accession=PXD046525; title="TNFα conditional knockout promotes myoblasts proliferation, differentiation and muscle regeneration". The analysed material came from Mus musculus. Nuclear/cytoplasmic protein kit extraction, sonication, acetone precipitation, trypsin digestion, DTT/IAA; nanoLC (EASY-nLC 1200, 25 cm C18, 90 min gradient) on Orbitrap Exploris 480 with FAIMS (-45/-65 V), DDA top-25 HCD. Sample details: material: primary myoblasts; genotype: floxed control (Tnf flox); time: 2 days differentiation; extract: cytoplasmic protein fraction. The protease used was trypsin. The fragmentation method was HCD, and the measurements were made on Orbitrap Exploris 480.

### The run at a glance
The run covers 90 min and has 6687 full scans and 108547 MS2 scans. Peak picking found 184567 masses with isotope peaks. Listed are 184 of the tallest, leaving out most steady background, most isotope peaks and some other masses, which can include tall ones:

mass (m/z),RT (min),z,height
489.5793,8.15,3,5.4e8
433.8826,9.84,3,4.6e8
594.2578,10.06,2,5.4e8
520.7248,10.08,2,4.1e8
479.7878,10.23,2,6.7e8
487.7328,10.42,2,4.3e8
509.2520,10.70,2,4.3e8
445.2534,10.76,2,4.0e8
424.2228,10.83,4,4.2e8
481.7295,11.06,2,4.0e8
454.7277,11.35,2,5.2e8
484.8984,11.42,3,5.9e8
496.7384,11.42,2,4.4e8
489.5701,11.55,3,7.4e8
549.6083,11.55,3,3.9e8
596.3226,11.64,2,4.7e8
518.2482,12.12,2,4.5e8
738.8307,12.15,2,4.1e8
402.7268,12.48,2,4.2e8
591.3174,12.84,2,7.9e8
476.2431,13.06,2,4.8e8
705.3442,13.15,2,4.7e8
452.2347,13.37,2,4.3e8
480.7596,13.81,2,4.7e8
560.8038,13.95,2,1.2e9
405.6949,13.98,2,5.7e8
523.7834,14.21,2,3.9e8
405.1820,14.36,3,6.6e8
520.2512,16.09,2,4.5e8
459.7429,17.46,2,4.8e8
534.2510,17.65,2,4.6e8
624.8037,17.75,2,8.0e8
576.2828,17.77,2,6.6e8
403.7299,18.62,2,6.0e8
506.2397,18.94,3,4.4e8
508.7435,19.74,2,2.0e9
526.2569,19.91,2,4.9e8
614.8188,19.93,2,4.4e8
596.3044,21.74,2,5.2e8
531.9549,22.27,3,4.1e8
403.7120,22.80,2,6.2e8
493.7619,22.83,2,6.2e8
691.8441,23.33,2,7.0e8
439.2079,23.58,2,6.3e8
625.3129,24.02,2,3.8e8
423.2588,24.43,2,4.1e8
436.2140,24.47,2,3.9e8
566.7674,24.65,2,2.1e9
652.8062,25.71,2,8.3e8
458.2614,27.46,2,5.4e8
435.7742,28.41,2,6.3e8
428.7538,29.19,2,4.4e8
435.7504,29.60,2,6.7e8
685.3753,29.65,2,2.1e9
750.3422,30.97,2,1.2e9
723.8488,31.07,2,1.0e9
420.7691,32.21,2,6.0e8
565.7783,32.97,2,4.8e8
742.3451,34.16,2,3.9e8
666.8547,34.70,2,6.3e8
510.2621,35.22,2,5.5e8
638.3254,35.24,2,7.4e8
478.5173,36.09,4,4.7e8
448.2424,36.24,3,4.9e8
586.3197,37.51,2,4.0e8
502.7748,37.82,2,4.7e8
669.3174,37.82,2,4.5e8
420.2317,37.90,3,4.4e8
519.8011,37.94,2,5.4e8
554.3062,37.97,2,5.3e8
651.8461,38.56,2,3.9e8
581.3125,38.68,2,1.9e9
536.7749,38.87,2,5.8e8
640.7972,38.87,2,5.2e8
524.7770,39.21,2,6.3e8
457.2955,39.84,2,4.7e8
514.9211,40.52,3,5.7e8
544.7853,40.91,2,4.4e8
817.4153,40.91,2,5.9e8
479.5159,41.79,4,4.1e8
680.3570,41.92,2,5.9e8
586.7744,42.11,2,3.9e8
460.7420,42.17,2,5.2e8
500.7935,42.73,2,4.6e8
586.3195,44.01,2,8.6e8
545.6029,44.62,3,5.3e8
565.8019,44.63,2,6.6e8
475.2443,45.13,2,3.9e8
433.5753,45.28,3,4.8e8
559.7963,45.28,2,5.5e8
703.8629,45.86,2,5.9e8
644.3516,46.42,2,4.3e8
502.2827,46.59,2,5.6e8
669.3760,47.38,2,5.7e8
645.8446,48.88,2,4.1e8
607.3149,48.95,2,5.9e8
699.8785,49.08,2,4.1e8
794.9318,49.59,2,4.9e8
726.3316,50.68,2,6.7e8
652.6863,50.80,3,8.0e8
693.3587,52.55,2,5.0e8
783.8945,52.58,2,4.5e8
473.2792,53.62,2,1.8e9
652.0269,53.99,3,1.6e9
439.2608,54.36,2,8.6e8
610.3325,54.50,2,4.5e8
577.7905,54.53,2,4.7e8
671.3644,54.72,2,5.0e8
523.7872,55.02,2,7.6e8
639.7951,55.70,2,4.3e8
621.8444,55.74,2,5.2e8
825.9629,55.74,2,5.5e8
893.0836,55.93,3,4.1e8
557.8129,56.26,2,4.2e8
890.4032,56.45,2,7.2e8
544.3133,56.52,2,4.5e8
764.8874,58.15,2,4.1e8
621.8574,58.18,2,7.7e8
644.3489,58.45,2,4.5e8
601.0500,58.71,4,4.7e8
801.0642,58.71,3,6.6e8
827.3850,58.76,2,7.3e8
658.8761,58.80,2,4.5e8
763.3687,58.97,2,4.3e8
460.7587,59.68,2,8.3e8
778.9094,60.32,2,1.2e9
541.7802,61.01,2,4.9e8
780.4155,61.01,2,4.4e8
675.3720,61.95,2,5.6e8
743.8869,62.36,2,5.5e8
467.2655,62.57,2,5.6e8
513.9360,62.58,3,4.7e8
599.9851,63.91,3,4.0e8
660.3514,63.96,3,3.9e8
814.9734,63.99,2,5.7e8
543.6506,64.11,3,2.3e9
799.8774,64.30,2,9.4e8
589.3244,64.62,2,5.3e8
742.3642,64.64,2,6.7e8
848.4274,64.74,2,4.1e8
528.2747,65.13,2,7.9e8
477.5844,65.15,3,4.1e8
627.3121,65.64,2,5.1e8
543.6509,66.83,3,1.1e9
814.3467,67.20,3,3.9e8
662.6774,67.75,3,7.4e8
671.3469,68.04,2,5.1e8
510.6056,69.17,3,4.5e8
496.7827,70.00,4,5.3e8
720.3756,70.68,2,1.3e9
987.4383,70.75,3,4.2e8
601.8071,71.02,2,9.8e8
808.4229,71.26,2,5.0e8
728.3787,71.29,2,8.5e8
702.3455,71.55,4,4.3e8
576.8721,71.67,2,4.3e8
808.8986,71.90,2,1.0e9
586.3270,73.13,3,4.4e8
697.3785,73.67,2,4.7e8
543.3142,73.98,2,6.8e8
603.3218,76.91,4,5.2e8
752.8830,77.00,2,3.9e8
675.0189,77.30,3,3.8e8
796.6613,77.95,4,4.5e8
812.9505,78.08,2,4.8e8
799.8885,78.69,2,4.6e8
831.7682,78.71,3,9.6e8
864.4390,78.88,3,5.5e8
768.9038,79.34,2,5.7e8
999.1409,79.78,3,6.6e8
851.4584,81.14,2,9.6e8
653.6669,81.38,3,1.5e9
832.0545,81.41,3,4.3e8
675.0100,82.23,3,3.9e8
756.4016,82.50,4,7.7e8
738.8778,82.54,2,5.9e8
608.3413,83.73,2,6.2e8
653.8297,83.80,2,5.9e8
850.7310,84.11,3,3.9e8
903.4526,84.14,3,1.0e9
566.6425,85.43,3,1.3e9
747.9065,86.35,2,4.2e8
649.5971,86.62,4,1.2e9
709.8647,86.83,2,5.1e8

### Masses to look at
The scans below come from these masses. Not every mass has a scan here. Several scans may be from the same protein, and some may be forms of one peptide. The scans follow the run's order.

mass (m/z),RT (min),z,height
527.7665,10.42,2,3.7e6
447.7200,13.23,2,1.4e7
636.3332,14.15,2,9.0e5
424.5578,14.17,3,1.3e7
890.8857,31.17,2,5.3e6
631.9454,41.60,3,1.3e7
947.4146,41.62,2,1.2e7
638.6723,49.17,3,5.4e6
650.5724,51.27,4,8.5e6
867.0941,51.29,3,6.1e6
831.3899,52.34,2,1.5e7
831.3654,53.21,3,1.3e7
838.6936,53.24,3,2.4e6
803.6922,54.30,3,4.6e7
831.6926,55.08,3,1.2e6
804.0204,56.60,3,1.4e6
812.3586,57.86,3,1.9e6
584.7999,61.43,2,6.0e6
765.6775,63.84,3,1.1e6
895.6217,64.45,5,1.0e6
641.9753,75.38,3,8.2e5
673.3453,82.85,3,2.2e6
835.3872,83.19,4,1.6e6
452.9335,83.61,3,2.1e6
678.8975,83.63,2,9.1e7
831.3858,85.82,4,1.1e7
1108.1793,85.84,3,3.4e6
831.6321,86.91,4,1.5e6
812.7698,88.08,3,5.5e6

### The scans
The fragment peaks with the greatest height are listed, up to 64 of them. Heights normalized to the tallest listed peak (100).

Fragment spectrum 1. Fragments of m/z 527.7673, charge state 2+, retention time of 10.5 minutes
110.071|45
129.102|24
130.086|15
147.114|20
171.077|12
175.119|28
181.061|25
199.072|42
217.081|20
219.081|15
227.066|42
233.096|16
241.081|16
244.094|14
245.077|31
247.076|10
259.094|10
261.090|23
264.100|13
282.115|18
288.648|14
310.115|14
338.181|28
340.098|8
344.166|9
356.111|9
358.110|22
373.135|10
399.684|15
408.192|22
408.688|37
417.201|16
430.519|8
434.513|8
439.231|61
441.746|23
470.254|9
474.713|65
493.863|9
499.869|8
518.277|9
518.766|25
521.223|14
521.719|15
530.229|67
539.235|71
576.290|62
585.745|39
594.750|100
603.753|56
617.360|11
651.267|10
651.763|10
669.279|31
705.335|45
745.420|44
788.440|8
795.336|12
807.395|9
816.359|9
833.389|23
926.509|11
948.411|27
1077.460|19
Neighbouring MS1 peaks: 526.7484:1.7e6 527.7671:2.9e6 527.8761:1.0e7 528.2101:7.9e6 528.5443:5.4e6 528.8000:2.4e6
Peptide: N(+0.98)GHGAASAAGLK
Estimated confidence: 85%
Assignments:
ion	m/z
y1	147.114
y7	617.360
y9	745.420
y10(2+)	441.746
y11(2+)	470.254
b3	310.115
b10	795.336
y1-H2O	129.102
y1-NH3	130.086
a3	282.115
prec-H2O(2+)	518.766
immonium H	110.071

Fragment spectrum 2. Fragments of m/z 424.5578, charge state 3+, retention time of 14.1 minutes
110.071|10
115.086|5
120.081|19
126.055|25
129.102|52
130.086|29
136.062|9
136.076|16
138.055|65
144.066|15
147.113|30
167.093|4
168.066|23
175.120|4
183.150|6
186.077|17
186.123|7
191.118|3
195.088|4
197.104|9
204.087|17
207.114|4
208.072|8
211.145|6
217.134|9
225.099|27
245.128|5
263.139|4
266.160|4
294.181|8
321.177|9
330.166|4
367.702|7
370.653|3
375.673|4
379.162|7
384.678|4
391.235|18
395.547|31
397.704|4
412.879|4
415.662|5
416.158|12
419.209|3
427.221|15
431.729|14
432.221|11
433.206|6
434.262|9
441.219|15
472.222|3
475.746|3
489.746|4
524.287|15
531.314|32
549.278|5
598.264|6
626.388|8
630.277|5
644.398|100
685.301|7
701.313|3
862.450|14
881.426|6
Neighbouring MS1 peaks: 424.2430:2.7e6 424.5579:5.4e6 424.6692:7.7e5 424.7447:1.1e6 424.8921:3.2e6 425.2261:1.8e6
Peptide: SHGKPC(+57.02)TIPFK
Estimated confidence: 99%
Assignments:
ion	m/z
y1	147.113
y2	294.181
y3	391.235
y7	862.450
y7(2+)	431.729
y9(2+)	524.287
y10(3+)	395.547
b2	225.099
b7(2+)	384.678
b8	881.426
b8(2+)	441.219
b9(2+)	489.746
y1-H2O	129.102
y1-NH3	130.086
b7-H2O(2+)	375.673
a2	197.104
internal-PC(+57.02)TI	472.222
immonium H	110.071
immonium F	120.081

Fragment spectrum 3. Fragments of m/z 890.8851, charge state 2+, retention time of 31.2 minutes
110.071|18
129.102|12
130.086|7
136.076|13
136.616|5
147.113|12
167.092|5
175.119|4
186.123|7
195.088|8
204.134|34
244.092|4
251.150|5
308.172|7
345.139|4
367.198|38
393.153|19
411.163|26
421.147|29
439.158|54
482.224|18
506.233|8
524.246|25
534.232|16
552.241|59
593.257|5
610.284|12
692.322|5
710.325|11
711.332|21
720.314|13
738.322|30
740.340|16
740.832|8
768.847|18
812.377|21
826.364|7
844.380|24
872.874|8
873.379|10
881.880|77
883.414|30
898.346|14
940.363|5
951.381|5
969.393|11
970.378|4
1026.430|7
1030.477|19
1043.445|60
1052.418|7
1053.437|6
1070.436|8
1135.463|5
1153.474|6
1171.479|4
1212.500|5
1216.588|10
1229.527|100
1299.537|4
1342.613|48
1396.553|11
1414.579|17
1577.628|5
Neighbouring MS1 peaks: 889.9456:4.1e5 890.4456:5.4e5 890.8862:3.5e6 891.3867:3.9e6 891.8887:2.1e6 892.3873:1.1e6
Peptide: EDGHLWC(+57.02)ATTQDYGK
Estimated confidence: 99%
Assignments:
ion	m/z
y1	147.113
y2	204.134
y3	367.198
y4	482.224
y5	610.284
y6	711.332
y7	812.377
y8	883.414
y9	1043.445
y10	1229.527
y11	1342.613
y12(2+)	740.340
y13(2+)	768.847
y14(2+)	826.364
b4	439.158
b5	552.241
b6	738.322
b7	898.346
b8	969.393
b9	1070.436
b10	1171.479
b11	1299.537
b12	1414.579
b13	1577.628
y1-H2O	129.102
y1-NH3	130.086
y2-H2O	186.123
y5-NH3	593.257
y9-NH3	1026.430
y10-NH3	1212.500
b4-H2O	421.147
b5-H2O	534.232
b6-H2O	720.314
b8-H2O	951.381
b9-H2O	1052.418
b10-H2O	1153.474
b12-H2O	1396.553
a4	411.163
a5	524.246
a6	710.325
prec-H2O(2+)	881.880
internal-GH-CO	167.092
internal-GH	195.088
internal-QD	244.092
internal-HL	251.150
internal-GHL	308.172
internal-TQD	345.139
immonium H	110.071
immonium Y	136.076

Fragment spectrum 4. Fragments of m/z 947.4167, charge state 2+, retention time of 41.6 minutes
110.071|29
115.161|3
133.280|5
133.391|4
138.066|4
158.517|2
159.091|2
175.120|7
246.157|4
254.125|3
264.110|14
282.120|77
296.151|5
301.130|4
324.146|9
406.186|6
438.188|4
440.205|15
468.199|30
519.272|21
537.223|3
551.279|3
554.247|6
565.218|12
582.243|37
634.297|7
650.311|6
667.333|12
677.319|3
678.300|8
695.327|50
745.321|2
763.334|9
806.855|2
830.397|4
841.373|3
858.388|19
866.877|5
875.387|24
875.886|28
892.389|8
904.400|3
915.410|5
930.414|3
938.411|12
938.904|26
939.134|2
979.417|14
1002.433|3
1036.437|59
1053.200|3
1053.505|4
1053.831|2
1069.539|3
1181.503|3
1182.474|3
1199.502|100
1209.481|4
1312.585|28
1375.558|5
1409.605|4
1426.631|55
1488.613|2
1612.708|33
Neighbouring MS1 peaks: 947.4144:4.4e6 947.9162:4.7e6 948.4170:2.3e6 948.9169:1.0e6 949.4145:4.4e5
Peptide: SGHWNIYGSEEDLC(+57.02)AR
Estimated confidence: 99%
Assignments:
ion	m/z
y1	175.120
y2	246.157
y3	406.186
y4	519.272
y5	634.297
y7	892.389
y8	979.417
y9	1036.437
y10	1199.502
y11	1312.585
y12	1426.631
y13	1612.708
y13(2+)	806.855
y14(2+)	875.387
b3	282.120
b4	468.199
b5	582.243
b6	695.327
b7	858.388
b8	915.410
b12	1375.558
y10-NH3	1182.474
y12-NH3	1409.605
y14-NH3(2+)	866.877
b3-H2O	264.110
b5-NH3	565.218
b6-H2O	677.319
b6-NH3	678.300
a3	254.125
a4	440.205
a5	554.247
a6	667.333
a7	830.397
prec-H2O(2+)	938.411
prec-NH3(2+)	938.904
internal-HW-CO	296.151
internal-WN	301.130
internal-HW	324.146
internal-HWN	438.188
immonium H	110.071
immonium W	159.091
y14(2+) 13C	875.886

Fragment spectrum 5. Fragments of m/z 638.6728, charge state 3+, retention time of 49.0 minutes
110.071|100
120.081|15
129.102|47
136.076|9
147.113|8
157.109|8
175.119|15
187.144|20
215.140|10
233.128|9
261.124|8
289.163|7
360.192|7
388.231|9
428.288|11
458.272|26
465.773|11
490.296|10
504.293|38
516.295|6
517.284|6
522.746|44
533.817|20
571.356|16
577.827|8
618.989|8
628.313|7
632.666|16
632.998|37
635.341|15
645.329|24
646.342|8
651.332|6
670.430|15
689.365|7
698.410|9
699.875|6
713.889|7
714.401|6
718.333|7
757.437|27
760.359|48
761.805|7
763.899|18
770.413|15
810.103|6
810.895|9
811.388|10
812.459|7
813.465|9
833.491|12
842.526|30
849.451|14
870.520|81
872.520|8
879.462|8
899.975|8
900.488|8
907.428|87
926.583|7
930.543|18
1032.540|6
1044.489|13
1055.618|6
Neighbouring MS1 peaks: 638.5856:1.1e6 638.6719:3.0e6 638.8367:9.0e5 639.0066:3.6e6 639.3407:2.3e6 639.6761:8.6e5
Peptide: RPYVIAGLHFDQEVNR
Estimated confidence: 99%
Assignments:
ion	m/z
y1	175.119
y2	289.163
y3	388.231
y5	645.329
y6	760.359
y7	907.428
y8	1044.489
y8(2+)	522.746
y15(2+)	879.462
b4	516.295
b7	757.437
b8	870.520
b9(2+)	504.293
b10(2+)	577.827
b11(2+)	635.341
b13(2+)	763.899
y1-H2O	157.109
a8	842.526
prec-H2O(3+)	632.666
prec-NH3(3+)	632.998
internal-PY-CO	233.128
internal-PY	261.124
internal-PYV	360.192
immonium H	110.071
immonium F	120.081
immonium Y	136.076

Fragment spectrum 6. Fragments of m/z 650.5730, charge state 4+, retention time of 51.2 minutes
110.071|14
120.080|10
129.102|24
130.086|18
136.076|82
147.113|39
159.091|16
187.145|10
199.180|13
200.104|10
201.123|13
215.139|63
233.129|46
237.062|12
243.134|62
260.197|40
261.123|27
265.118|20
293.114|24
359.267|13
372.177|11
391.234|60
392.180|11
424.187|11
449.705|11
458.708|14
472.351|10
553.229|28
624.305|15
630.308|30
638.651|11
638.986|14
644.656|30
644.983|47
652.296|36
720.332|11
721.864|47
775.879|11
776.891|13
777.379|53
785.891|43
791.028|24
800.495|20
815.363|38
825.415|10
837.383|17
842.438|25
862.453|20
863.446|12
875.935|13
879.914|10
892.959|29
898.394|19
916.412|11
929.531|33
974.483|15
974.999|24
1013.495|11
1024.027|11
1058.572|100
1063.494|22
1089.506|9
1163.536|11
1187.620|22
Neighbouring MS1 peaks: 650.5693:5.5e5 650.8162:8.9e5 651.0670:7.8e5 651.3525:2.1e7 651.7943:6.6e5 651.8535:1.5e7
Against scan 2, the neutral mass is about 1327.61 Da heavier. Shared peaks include that scan's y1, y3 and y7.
Peptide: PYYEVYTIQGNSHGKPC(+57.02)TIPFK
Estimated confidence: 99%
Assignments:
ion	m/z
y1	147.113
y3	391.234
y7	862.453
y13(2+)	721.864
y14(2+)	785.891
y15(2+)	842.438
y16(2+)	892.959
y17(2+)	974.483
y18(2+)	1024.027
b2	261.123
b3	424.187
b4	553.229
b5	652.296
b6	815.363
b7	916.412
y1-H2O	129.102
y1-NH3	130.086
y14-H2O(2+)	776.891
y14-NH3(2+)	777.379
b7-H2O	898.394
a2	233.129
a5	624.305
internal-TI-CO	187.145
internal-TI	215.139
internal-YT	265.118
internal-YE	293.114
internal-YEV	392.180
immonium H	110.071
immonium F	120.080
immonium Y	136.076

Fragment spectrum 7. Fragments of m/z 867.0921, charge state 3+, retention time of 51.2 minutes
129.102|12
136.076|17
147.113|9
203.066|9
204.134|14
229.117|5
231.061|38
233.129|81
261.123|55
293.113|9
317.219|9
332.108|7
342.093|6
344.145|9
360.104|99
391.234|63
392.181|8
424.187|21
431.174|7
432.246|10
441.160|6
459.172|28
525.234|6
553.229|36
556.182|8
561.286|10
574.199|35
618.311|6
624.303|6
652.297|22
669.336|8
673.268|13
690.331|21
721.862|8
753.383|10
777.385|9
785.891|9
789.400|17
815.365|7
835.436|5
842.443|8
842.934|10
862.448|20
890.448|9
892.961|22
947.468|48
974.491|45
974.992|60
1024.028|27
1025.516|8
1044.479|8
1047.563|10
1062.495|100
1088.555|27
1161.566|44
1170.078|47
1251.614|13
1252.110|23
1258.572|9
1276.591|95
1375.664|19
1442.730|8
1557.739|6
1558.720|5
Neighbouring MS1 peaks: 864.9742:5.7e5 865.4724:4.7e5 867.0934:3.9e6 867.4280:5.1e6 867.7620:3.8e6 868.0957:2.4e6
The same neutral mass as scan 6, in a different charge state and at about the same time. Shared peaks include that scan's y3, y7, y13(2+), y14(2+), y15(2+), y16(2+), y17(2+) and y18(2+).
Peptide: PYYEVYTIQGNSHGKPC(+57.02)TIPFK
Estimated confidence: 99%
Assignments:
ion	m/z
y1	147.113
y3	391.234
y7	862.448
y9	1047.563
y13	1442.730
y13(2+)	721.862
y14(2+)	785.891
y15(2+)	842.443
y16(2+)	892.961
y17(2+)	974.491
y18(2+)	1024.028
y19(2+)	1088.555
y20(2+)	1170.078
y21(2+)	1251.614
b2	261.123
b3	424.187
b4	553.229
b5	652.297
b6	815.365
y1-H2O	129.102
y14-NH3(2+)	777.385
y20-NH3(2+)	1161.566
a2	233.129
a4	525.234
a5	624.303
internal-EV	229.117
internal-YE	293.113
internal-YEV	392.181
immonium Y	136.076
y17(2+) 13C	974.992
y21(2+) 13C	1252.110

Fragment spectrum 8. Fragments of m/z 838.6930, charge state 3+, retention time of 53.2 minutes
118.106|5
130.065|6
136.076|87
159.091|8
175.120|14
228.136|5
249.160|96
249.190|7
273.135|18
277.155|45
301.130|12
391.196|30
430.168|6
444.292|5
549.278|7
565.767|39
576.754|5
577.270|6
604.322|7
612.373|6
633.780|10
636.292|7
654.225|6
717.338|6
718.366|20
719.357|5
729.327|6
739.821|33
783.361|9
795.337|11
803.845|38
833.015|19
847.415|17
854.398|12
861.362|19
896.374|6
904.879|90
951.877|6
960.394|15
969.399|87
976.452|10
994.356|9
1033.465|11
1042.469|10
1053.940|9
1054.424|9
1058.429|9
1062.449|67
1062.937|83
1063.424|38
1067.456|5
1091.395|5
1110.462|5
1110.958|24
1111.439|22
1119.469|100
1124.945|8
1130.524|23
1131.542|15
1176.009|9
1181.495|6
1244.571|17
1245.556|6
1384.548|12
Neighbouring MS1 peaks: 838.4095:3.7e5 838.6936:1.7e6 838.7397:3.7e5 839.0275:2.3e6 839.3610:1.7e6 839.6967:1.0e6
Peptide: YLNWESDQPDNPGEENC(+57.02)GVIR with a sodium ion in place of a proton (+21.982 Da) (unlocalised)
Estimated confidence: 90%
Assignments:
ion	m/z
y1	175.120
y4	444.292
y5	604.322
y6	718.366
y7	847.415
y8	976.452
y9	1033.465
y10	1130.524
y10(2+)	565.767
y11	1244.571
y13(2+)	739.821
y14(2+)	803.845
y15(2+)	861.362
y16(2+)	904.879
y17(2+)	969.399
y18(2+)	1062.449
y19(2+)	1119.469
y20(2+)	1176.009
b2	277.155
b3	391.196
b4	577.270
b11	1384.548
y14-NH3(2+)	795.337
y16-NH3(2+)	896.374
y17-H2O(2+)	960.394
y18-NH3(2+)	1053.940
y19-H2O(2+)	1110.462
y19-NH3(2+)	1110.958
a2	249.160
a4	549.278
prec-NH3(3+)	833.015
internal-LN	228.136
internal-NW-CO	273.135
internal-NW	301.130
immonium Y	136.076
immonium W	159.091

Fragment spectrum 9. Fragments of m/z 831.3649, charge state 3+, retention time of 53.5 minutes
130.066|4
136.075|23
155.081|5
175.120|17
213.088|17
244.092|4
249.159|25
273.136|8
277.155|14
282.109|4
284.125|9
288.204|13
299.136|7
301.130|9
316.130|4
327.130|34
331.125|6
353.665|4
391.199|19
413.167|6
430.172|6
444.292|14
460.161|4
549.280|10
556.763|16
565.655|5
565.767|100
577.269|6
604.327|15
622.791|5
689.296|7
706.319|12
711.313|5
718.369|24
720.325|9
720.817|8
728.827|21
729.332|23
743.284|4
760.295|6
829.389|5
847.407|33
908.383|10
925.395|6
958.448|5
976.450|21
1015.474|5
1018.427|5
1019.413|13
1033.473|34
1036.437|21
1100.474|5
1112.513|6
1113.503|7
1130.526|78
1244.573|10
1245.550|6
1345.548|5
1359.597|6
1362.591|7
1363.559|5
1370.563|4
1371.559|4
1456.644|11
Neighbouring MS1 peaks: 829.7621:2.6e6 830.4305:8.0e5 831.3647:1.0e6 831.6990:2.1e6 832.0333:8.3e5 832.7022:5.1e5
Relative to scan 8, the neutral mass is about 21.98 Da lighter. The peaks in common include that scan's y5, y6, y7, y8, y9, y10, y10(2+) and y11. Moved by the same mass, divided by the ion's charge: that scan's y13(2+) to 728.827.
Peptide: YLNWESDQPDNPGEENC(+57.02)GVIR
Estimated confidence: 99%
Assignments:
ion	m/z
y1	175.120
y2	288.204
y4	444.292
y5	604.327
y6	718.369
y7	847.407
y8	976.450
y9	1033.473
y10	1130.526
y10(2+)	565.767
y11	1244.573
y11(2+)	622.791
y12	1359.597
y13	1456.644
y13(2+)	728.827
b2	277.155
b3	391.199
b5	706.319
b7	908.383
b8	1036.437
y7-H2O	829.389
y8-H2O	958.448
y9-H2O	1015.474
y10-H2O	1112.513
y10-NH3	1113.503
y10-H2O(2+)	556.763
b5-NH3	689.296
b8-H2O	1018.427
b8-NH3	1019.413
b11-NH3	1345.548
a2	249.159
internal-PG	155.081
internal-PD	213.088
internal-DQ	244.092
internal-NW-CO	273.136
internal-PGE	284.125
internal-NW	301.130
internal-WE	316.130
internal-PDN	327.130
internal-SDQ	331.125
internal-PGEE	413.167
internal-NWE	430.172
immonium Y	136.075
y13(2+) 13C	729.332

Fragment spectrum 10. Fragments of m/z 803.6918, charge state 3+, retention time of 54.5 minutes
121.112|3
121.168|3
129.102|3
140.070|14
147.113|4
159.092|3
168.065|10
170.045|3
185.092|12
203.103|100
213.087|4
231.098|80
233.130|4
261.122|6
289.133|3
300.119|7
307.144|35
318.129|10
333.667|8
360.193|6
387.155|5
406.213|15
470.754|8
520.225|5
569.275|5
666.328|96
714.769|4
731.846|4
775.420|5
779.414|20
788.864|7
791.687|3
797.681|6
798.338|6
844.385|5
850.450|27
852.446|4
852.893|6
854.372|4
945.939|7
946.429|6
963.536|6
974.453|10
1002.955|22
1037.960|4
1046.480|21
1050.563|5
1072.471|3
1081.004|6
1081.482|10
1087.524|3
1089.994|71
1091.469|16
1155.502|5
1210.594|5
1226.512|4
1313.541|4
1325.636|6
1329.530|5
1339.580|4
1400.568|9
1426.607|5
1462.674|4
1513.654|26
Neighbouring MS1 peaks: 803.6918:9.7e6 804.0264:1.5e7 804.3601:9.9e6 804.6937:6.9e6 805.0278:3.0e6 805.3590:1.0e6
Peptide: TESSGGWQNHDC(+57.02)SIALPYVC(+57.02)K
Estimated confidence: 99%
Assignments:
ion	m/z
y1	147.113
y2	307.144
y3	406.213
y4	569.275
y5	666.328
y5(2+)	333.667
y6	779.414
y7	850.450
y8	963.536
y9	1050.563
y10	1210.594
y11	1325.636
y12	1462.674
y12(2+)	731.846
y13(2+)	788.864
y14(2+)	852.893
y15(2+)	945.939
y16(2+)	974.453
y17(2+)	1002.955
y18(2+)	1046.480
y19(2+)	1089.994
b2	231.098
b3	318.129
y1-H2O	129.102
y2-H2O	289.133
y14-NH3(2+)	844.385
y18-NH3(2+)	1037.960
y19-NH3(2+)	1081.482
b2-H2O	213.087
b3-H2O	300.119
b4-H2O	387.155
b13-H2O(2+)	714.769
a2	203.103
prec-H2O(3+)	797.681
internal-PY-CO	233.130
internal-PY	261.122
internal-PYV	360.193
internal-PYVC(+57.02)	520.225
immonium W	159.092

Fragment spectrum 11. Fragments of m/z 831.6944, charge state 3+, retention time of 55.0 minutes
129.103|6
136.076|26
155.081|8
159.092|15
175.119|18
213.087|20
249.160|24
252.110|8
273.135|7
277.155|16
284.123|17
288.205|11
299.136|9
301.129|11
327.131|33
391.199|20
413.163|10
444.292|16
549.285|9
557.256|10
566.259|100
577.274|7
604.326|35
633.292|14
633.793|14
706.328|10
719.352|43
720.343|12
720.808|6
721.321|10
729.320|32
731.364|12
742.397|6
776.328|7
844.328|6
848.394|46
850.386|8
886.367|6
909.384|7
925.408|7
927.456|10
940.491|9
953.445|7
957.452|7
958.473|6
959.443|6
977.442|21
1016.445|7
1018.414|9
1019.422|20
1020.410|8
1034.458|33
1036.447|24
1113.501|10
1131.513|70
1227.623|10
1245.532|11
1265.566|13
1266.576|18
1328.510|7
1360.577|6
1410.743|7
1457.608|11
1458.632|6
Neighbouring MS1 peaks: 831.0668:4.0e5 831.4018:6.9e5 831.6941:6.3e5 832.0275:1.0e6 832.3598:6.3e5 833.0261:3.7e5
Against scan 9, this peptide measures about 0.99 Da heavier. Shared peaks include scan 9's b2, b3, b5, b8, y1, y2, y4 and y5. Moved by the same mass: that scan's y6 to 719.352, y7 to 848.394, y8 to 977.442, y9 to 1034.458, y10 to 1131.513.
Peptide: YLNWESDQPDNPGEEN(+0.98)C(+57.02)GVIR
Estimated confidence: 99%
Assignments:
ion	m/z
y1	175.119
y2	288.205
y4	444.292
y5	604.326
y6	719.352
y7	848.394
y8	977.442
y9	1034.458
y10	1131.513
y10(2+)	566.259
y12	1360.577
y13(2+)	729.320
b2	277.155
b3	391.199
b4	577.274
b5	706.328
b8	1036.447
y9-H2O	1016.445
y10-H2O	1113.501
y10-H2O(2+)	557.256
y13-NH3(2+)	720.808
b6-NH3	776.328
b8-H2O	1018.414
b8-NH3	1019.422
a2	249.160
a4	549.285
internal-PG	155.081
internal-PD	213.087
internal-NW-CO	273.135
internal-PGE	284.123
internal-NW	301.129
internal-PDN	327.131
immonium Y	136.076
immonium W	159.092

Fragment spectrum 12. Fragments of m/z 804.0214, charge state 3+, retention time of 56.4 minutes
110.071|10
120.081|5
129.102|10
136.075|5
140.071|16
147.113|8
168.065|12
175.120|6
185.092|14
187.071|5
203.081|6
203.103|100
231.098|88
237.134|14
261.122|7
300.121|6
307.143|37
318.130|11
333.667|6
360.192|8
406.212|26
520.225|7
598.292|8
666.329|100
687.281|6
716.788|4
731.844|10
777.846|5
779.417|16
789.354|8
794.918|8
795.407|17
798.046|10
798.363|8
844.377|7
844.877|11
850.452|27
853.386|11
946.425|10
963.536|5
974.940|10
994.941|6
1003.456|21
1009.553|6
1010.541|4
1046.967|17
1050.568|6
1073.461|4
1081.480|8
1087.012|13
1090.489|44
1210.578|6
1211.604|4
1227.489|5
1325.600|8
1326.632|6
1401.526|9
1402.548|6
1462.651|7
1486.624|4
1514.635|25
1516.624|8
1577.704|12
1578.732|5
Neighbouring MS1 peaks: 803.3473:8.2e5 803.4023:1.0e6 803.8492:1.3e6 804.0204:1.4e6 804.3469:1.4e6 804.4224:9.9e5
Relative to scan 10, this peptide measures about 0.99 Da heavier. Shared peaks include that scan's y3, y5, y5(2+), y6, y7, y8, y9 and y12(2+). Shifted by that mass, divided by the ion's charge: scan 10's y13(2+) to 789.354, y14(2+) to 853.386, y15(2+) to 946.425, y16(2+) to 974.940, y17(2+) to 1003.456.
Peptide: TESSGGWQN(+0.98)HDC(+57.02)SIALPYVC(+57.02)K
Estimated confidence: 98%
Assignments:
ion	m/z
y1	147.113
y2	307.143
y3	406.212
y5	666.329
y5(2+)	333.667
y6	779.417
y7	850.452
y8	963.536
y9	1050.568
y12(2+)	731.844
y13	1577.704
y13(2+)	789.354
y14(2+)	853.386
y15(2+)	946.425
y16(2+)	974.940
y17(2+)	1003.456
y18(2+)	1046.967
y19(2+)	1090.489
b2	231.098
b3	318.130
y1-H2O	129.102
y14-H2O(2+)	844.377
y14-NH3(2+)	844.877
y17-NH3(2+)	994.941
y19-H2O(2+)	1081.480
b3-H2O	300.121
b7-H2O	687.281
a2	203.103
internal-PY	261.122
internal-PYV	360.192
internal-PYVC(+57.02)	520.225
immonium H	110.071
immonium Y	136.075

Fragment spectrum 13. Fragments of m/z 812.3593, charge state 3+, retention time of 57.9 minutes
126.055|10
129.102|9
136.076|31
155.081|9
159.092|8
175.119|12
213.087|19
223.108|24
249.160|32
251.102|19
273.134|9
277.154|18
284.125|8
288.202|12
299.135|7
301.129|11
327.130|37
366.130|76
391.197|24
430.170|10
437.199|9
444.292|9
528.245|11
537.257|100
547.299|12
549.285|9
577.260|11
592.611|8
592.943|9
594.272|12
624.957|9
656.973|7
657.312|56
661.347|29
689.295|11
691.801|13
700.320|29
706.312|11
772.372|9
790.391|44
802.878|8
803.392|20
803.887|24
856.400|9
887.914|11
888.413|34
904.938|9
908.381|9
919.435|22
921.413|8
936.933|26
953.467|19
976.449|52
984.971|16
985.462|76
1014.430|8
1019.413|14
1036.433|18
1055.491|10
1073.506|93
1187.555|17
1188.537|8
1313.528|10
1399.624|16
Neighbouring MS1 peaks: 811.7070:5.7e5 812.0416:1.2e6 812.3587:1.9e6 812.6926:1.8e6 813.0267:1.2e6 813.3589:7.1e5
Against scan 9, the neutral mass is about 57.02 Da lighter. Recurring here: scan 9's b2, b3, b5, b7, b8, y1, y2 and y4. Moved by the same mass: scan 9's y5 to 547.299, y6 to 661.347, y7 to 790.391, y8 to 919.435, y9 to 976.449.
Peptide: YLNWESDQPDNPGEENCGVIR
Estimated confidence: 99%
Assignments:
ion	m/z
y1	175.119
y2	288.202
y4	444.292
y5	547.299
y6	661.347
y7	790.391
y8	919.435
y9	976.449
y10	1073.506
y10(2+)	537.257
y11	1187.555
y11(2+)	594.272
y13	1399.624
y13(2+)	700.320
b2	277.154
b3	391.197
b5	706.312
b7	908.381
b8	1036.433
y7-H2O	772.372
y10-H2O	1055.491
y10-H2O(2+)	528.245
y13-NH3(2+)	691.801
y18-NH3(2+)	1014.430
b5-NH3	689.295
b8-NH3	1019.413
a2	249.160
internal-PG	155.081
internal-PD	213.087
internal-NW-CO	273.134
internal-PGE	284.125
internal-NW	301.129
internal-PDN	327.130
internal-NWE	430.170
immonium Y	136.076
immonium W	159.092

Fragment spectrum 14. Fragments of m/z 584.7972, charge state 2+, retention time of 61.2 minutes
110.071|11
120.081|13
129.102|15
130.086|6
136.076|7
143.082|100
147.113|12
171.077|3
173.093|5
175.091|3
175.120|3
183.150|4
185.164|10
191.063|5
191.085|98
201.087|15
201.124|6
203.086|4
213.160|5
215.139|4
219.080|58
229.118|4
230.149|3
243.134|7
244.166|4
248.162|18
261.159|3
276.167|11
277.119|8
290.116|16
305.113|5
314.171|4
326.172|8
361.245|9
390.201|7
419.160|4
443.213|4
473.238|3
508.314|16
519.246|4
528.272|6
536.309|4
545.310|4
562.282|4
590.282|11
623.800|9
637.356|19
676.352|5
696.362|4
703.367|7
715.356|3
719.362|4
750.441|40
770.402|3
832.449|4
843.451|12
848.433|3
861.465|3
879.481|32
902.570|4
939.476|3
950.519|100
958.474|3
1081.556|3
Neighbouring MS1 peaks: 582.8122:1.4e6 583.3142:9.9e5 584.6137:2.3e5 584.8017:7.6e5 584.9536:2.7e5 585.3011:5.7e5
Peptide: SMAELEFITK
Estimated confidence: 90%
Assignments:
ion	m/z
y1	147.113
y2	248.162
y3	361.245
y4	508.314
y5	637.356
y6	750.441
y7	879.481
y8	950.519
y9	1081.556
b2	219.080
b3	290.116
b4	419.160
y1-H2O	129.102
y1-NH3	130.086
y2-H2O	230.149
y7-H2O	861.465
a2	191.085
internal-AE-CO	173.093
internal-MA-CO	175.091
internal-AE	201.087
internal-MA	203.086
internal-IT	215.139
internal-EL	243.134
internal-FI	261.159
internal-EF	277.119
internal-AEL	314.171
internal-LEF	390.201
internal-AELE	443.213
internal-ELEF	519.246
immonium F	120.081

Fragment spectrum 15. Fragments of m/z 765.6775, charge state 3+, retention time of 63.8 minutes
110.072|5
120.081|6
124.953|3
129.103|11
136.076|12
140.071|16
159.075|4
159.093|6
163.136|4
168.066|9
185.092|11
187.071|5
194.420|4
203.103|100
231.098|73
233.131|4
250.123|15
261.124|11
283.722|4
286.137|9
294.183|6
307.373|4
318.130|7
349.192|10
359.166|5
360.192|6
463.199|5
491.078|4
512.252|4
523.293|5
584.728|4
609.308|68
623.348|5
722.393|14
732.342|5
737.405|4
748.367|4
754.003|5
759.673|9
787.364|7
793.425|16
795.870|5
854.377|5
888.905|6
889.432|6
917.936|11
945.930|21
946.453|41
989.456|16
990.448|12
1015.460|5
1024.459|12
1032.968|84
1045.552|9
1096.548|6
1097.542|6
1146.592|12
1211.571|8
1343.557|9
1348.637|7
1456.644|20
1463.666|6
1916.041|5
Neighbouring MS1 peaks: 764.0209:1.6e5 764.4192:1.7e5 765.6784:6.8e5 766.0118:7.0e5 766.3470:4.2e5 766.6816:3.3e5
Compared with scan 10, this peptide measures about 114.04 Da lighter. The peaks in common include that scan's b2 and b3. Shifted by that mass, divided by the ion's charge: that scan's y10 to 1096.548, y11 to 1211.571, y12 to 1348.637, y14(2+) to 795.870, y15(2+) to 888.905.
Peptide: TESSGGWQNHDCSIALPYVCK
Estimated confidence: 99%
Assignments:
ion	m/z
y2	250.123
y3	349.192
y4	512.252
y5	609.308
y6	722.393
y7	793.425
y10	1096.548
y11	1211.571
y12	1348.637
y14(2+)	795.870
y15(2+)	888.905
y17(2+)	945.930
y18(2+)	989.456
y19(2+)	1032.968
b2	231.098
b3	318.130
y1-H2O	129.103
y14-NH3(2+)	787.364
y19-NH3(2+)	1024.459
a2	203.103
prec-H2O(3+)	759.673
internal-PY	261.124
internal-PYV	360.192
internal-PYVC	463.199
immonium H	110.072
immonium Y	136.076
immonium W	159.093
y10 13C	1097.542

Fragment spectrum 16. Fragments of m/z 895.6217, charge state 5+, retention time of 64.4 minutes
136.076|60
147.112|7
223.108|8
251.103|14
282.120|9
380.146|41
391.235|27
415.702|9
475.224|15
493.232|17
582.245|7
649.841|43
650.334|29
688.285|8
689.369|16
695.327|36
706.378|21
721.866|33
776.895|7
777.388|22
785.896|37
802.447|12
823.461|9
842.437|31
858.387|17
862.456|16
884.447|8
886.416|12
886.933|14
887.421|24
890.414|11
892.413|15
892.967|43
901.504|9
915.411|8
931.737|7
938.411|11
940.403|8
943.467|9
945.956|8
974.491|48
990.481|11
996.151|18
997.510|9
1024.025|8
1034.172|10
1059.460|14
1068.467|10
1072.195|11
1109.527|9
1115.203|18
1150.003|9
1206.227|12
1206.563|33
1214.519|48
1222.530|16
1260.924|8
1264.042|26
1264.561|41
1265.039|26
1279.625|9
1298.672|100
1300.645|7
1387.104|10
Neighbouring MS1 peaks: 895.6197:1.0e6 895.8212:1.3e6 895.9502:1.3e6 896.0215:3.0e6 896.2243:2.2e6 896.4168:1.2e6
Relative to scan 6, this peptide measures about 1874.81 Da heavier. Recurring here: scan 6's y3, y7, y13(2+), y14(2+), y15(2+), y16(2+), y17(2+) and y18(2+).
Peptide: SGHWNIYGSEEDLC(+57.02)ARPYYEVYTIQGNSHGKPC(+57.02)TIPFK
Estimated confidence: 99%
Assignments:
ion	m/z
y1	147.112
y3	391.235
y7	862.456
y13(2+)	721.866
y14(2+)	785.896
y15(2+)	842.437
y16(2+)	892.967
y17(2+)	974.491
y18(2+)	1024.025
y25(3+)	996.151
y27(3+)	1072.195
y28(3+)	1115.203
y31(3+)	1206.227
b3	282.120
b5	582.245
b6	695.327
b7	858.387
b8	915.411
b12(2+)	688.285
b16(2+)	938.411
b18(2+)	1068.467
b19(2+)	1150.003
b20(2+)	1214.519
b21(2+)	1264.042
y14-H2O(2+)	776.895
y14-NH3(2+)	777.388
y16-NH3(2+)	884.447
b18-H2O(2+)	1059.460
b23-H2O(2+)	1387.104
a8	887.421
internal-EVYT	493.232
immonium Y	136.076
y31(3+) 13C	1206.563

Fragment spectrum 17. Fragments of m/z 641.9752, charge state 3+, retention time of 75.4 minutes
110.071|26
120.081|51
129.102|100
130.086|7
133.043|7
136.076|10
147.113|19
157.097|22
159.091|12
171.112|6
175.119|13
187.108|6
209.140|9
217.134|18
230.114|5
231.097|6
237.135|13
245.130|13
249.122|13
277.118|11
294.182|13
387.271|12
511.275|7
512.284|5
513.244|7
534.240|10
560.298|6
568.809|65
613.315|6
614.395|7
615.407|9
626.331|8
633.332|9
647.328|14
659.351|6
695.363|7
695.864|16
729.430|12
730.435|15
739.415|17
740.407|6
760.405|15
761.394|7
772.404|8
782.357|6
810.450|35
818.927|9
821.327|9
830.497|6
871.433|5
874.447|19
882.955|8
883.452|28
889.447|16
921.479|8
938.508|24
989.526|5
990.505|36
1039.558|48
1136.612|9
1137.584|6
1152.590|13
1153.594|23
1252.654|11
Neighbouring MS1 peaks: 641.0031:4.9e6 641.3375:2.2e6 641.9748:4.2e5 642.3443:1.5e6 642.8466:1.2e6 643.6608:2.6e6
Peptide: FEETGQELTELLEEEK
Estimated confidence: 99%
Assignments:
ion	m/z
y1	147.113
y4	534.240
y5	647.328
y6	760.405
y7	889.447
y8	990.505
b2	277.118
b7	821.327
y1-H2O	129.102
y1-NH3	130.086
y7-H2O	871.433
a2	249.122
immonium F	120.081

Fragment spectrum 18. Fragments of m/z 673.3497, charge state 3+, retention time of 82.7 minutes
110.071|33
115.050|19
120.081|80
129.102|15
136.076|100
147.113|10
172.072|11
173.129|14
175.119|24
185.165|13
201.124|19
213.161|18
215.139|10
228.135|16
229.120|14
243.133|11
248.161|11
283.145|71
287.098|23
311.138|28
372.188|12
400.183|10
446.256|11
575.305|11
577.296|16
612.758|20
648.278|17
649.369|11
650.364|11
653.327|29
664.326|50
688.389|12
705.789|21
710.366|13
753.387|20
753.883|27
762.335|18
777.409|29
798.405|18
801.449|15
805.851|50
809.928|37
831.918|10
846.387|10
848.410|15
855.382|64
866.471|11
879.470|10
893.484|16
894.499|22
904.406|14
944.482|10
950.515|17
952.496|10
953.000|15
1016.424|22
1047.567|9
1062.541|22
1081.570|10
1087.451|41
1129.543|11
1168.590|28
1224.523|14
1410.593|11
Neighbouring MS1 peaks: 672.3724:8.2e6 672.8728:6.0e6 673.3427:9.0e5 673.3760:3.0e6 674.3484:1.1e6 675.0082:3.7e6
Against scan 14, this peptide measures about 849.45 Da heavier. The peaks in common include that scan's y1, y2 and y8.
Peptide: GGGDLLSIHSMAELEFITK
Estimated confidence: 99%
Assignments:
ion	m/z
y1	147.113
y2	248.161
y8	950.515
y10	1168.590
y11(2+)	653.327
y13(2+)	753.387
y14(2+)	809.928
y15(2+)	866.471
y17(2+)	952.496
b2	115.050
b3	172.072
b4	287.098
b5	400.183
y1-H2O	129.102
a5	372.188
immonium H	110.071
immonium F	120.081
y13(2+) 13C	753.883
y17(2+) 13C	953.000

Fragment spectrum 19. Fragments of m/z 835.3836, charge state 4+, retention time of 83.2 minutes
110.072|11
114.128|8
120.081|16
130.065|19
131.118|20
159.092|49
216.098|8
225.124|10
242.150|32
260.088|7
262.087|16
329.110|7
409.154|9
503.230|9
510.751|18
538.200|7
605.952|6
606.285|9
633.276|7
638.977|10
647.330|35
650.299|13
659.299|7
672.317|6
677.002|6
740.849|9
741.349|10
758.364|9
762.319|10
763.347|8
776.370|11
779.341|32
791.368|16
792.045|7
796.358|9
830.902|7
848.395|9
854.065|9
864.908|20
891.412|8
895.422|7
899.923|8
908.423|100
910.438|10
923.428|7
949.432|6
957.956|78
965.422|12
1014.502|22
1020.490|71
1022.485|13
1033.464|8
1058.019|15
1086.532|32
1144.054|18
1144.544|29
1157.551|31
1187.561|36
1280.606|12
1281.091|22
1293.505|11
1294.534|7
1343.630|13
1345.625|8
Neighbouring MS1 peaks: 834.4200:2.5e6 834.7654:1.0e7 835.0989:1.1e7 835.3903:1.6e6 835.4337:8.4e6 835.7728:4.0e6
Peptide: LQM(+15.99)NFEWSDGSLVSFTHWHPFEPNNFR
Estimated confidence: 99%
Assignments:
ion	m/z
y5	647.330
y6	776.370
y8	1020.490
y8(2+)	510.751
y9	1157.551
y10	1343.630
y10(2+)	672.317
y11(2+)	740.849
y12(2+)	791.368
y13(2+)	864.908
y14(2+)	908.423
y14(3+)	605.952
y15(2+)	957.956
y15(3+)	638.977
y16(2+)	1014.502
y17(2+)	1058.019
y18(2+)	1086.532
y19(2+)	1144.054
y20(2+)	1187.561
y20(3+)	792.045
y21(2+)	1280.606
y21(3+)	854.065
b2	242.150
b4	503.230
b5	650.299
b6	779.341
b7	965.422
y6-H2O	758.364
b2-NH3	225.124
b5-NH3	633.276
b6-NH3	762.319
internal-SDG	260.088
internal-M(+15.99)N	262.087
internal-M(+15.99)NF	409.154
internal-M(+15.99)NFE	538.200
immonium H	110.072
immonium F	120.081
immonium W	159.092
y14(3+) 13C	606.285
y11(2+) 13C	741.349

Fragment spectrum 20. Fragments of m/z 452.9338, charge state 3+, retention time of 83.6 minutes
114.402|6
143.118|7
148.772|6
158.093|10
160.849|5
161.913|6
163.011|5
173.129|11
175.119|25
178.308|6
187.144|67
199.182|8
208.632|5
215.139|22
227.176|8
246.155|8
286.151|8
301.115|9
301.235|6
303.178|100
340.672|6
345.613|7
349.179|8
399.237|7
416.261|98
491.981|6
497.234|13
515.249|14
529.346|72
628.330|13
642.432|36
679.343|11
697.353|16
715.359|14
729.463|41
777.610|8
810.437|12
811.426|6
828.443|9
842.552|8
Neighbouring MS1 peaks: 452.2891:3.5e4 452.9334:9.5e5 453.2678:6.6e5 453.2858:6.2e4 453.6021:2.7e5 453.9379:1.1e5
Peptide: TLGDQLSLLLGAR
Estimated confidence: 99%
Assignments:
ion	m/z
y1	175.119
y2	246.155
y3	303.178
y4	416.261
y4(2+)	208.632
y5	529.346
y6	642.432
y7	729.463
y8	842.552
b2	215.139
b5	515.249
b6	628.330
b7	715.359
b8	828.443
y1-NH3	158.093
y3-NH3	286.151
y4-NH3	399.237
b5-H2O	497.234
b7-H2O	697.353
b8-H2O	810.437
b8-NH3	811.426
a2	187.144
internal-LL-CO	199.182
internal-LL	227.176
internal-GDQ	301.115

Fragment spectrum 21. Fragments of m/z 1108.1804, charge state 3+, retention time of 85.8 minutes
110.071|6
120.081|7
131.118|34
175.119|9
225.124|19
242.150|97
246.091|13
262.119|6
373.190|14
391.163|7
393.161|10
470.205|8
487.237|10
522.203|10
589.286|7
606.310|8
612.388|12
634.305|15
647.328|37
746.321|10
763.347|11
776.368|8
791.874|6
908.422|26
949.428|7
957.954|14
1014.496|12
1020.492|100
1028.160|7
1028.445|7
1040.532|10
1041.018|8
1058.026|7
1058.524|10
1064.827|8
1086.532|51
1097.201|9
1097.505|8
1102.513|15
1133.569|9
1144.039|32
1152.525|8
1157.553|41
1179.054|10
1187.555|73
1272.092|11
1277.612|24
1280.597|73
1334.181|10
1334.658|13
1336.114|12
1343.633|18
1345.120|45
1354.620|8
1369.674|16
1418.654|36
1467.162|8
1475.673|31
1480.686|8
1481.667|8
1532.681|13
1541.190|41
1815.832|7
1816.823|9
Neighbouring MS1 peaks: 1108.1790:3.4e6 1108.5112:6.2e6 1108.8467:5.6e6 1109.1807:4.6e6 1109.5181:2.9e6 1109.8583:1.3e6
Relative to scan 19, the neutral mass is about 15.99 Da lighter. The peaks in common include scan 19's y14(2+), y15(2+), y16(2+), y17(2+), y18(2+), y19(2+), y20(2+) and y21(2+). Shifted by that mass: that scan's b4 to 487.237, b5 to 634.305, b6 to 763.347, b7 to 949.428.
Peptide: LQMNFEWSDGSLVSFTHWHPFEPNNFR
Estimated confidence: 99%
Assignments:
ion	m/z
y1	175.119
y5	647.328
y6	776.368
y8	1020.492
y9	1157.553
y10	1343.633
y11	1480.686
y14	1815.832
y14(2+)	908.422
y15(2+)	957.954
y16(2+)	1014.496
y17(2+)	1058.026
y18(2+)	1086.532
y19(2+)	1144.039
y20(2+)	1187.555
y21(2+)	1280.597
y22(2+)	1345.120
y23(2+)	1418.654
y24(2+)	1475.673
y25(2+)	1541.190
b2	242.150
b3	373.190
b4	487.237
b5	634.305
b6	763.347
b7	949.428
y20-NH3(2+)	1179.054
y21-NH3(2+)	1272.092
y22-H2O(2+)	1336.114
y24-NH3(2+)	1467.162
y25-NH3(2+)	1532.681
b2-NH3	225.124
b4-NH3	470.205
b6-NH3	746.321
a5	606.310
prec-NH3(3+)	1102.513
internal-MN	246.091
internal-NF	262.119
internal-NFE	391.163
internal-MNF	393.161
internal-MNFE	522.203
immonium H	110.071
immonium F	120.081
y17(2+) 13C	1058.524
y14 13C	1816.823

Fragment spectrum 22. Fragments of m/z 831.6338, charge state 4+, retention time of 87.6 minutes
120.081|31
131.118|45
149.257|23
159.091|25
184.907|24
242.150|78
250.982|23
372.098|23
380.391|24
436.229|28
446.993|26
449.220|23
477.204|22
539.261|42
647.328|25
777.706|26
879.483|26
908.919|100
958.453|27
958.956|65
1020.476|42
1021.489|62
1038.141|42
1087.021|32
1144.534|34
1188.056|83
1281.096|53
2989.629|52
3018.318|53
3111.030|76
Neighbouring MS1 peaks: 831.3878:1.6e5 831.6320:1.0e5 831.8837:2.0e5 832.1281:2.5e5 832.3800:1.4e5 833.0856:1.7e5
Peptide: LQMNFEWSDGSLVSFTHWHPFEPN(+0.98)NFR
Estimated confidence: 30%
Assignments:
ion	m/z
y3	436.229
y8	1021.489
y14(2+)	908.919
y15(2+)	958.453
y18(2+)	1087.021
y19(2+)	1144.534
y20(2+)	1188.056
y21(2+)	1281.096
b2	242.150
immonium F	120.081
immonium W	159.091

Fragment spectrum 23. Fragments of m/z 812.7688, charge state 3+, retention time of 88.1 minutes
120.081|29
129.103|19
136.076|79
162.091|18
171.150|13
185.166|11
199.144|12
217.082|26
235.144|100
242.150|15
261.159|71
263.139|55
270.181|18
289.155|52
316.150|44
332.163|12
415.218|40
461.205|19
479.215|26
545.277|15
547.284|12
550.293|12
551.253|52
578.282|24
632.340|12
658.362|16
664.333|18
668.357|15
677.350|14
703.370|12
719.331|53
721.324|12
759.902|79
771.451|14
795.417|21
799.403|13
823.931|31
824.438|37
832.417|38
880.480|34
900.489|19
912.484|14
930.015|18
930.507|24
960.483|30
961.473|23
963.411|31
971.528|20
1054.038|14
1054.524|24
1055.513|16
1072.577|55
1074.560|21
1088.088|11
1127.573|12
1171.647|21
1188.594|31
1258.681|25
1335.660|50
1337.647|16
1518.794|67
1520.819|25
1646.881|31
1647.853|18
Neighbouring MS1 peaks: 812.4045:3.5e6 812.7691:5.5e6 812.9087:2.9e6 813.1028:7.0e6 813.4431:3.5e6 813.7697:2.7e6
Peptide: YVSEVVIGAPYSVTAELLNHFK
Estimated confidence: 99%
Assignments:
ion	m/z
y4	545.277
y5	658.362
y6	771.451
y7	900.489
y8	971.528
y9	1072.577
y10	1171.647
y11	1258.681
y13	1518.794
y13(2+)	759.902
y14(2+)	795.417
y15(2+)	823.931
y16(2+)	880.480
y17(2+)	930.015
b2	263.139
b4	479.215
b5	578.282
b6	677.350
y1-H2O	129.103
b3-H2O	332.163
b4-H2O	461.205
a2	235.144
internal-VV-CO	171.150
internal-VV	199.144
internal-SE	217.082
internal-IGA	242.150
internal-VIG	270.181
internal-VSE	316.150
internal-VSEV	415.218
immonium F	120.081
immonium Y	136.076
y15(2+) 13C	824.438

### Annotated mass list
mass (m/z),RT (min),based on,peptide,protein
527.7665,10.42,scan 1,N(+0.98)GHGAASAAGLK,Pcyt2
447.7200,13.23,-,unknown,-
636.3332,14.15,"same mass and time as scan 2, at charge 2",SHGKPC(+57.02)TIPFK,Mrc2
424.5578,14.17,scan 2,SHGKPC(+57.02)TIPFK,Mrc2
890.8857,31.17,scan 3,EDGHLWC(+57.02)ATTQDYGK,Mrc2
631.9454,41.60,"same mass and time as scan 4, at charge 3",SGHWNIYGSEEDLC(+57.02)AR,Mrc2
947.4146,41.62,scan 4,SGHWNIYGSEEDLC(+57.02)AR,Mrc2
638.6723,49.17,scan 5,RPYVIAGLHFDQEVNR,Pcyt2
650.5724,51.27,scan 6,PYYEVYTIQGNSHGKPC(+57.02)TIPFK,Mrc2
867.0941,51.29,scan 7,PYYEVYTIQGNSHGKPC(+57.02)TIPFK,Mrc2
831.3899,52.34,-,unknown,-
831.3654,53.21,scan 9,YLNWESDQPDNPGEENC(+57.02)GVIR,Mrc2
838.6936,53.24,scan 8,YLNWESDQPDNPGEENC(+57.02)GVIR + a sodium ion in place of a proton (+21.982 Da) (site open),Mrc2
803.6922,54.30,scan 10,TESSGGWQNHDC(+57.02)SIALPYVC(+57.02)K,Mrc2
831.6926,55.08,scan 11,YLNWESDQPDNPGEEN(+0.98)C(+57.02)GVIR,Mrc2
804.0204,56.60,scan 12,TESSGGWQN(+0.98)HDC(+57.02)SIALPYVC(+57.02)K,Mrc2
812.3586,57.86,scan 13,YLNWESDQPDNPGEENCGVIR,Mrc2
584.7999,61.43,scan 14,SMAELEFITK,Mrc2
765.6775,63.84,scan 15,TESSGGWQNHDCSIALPYVCK,Mrc2
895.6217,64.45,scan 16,SGHWNIYGSEEDLC(+57.02)ARPYYEVYTIQGNSHGKPC(+57.02)TIPFK,Mrc2
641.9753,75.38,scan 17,FEETGQELTELLEEEK,Arl3
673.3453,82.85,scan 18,GGGDLLSIHSMAELEFITK,Mrc2
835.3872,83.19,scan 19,LQM(+15.99)NFEWSDGSLVSFTHWHPFEPNNFR,Mrc2
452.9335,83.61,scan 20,TLGDQLSLLLGAR,Mrc2
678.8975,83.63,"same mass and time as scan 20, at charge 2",TLGDQLSLLLGAR,Mrc2
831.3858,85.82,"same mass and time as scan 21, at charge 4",LQMNFEWSDGSLVSFTHWHPFEPNNFR,Mrc2
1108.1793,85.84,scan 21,LQMNFEWSDGSLVSFTHWHPFEPNNFR,Mrc2
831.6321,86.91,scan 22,LQMNFEWSDGSLVSFTHWHPFEPN(+0.98)NFR (only a guess),"Mrc2, if the peptide is right"
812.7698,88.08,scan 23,YVSEVVIGAPYSVTAELLNHFK,Pcyt2

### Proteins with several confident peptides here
- Scans 1, 5 and 23: 3 peptides of Ethanolamine-phosphate cytidylyltransferase (Pcyt2, Q922E4). These scans cover residues 4-15, 260-275 and 298-319 of its 404 residues.
- Scans 2, 3, 4, 6, 7, 8, 9, 10, 11, 12, 13, 14, 15, 16, 18, 19, 20 and 21: 11 peptides of C-type mannose receptor 2 (Mrc2, Q64449). These scans cover residues 124-136, 154-191, 206-220, 318-359, 412-430 and 448-474 of its 1479 residues. Scan 22 may belong here too.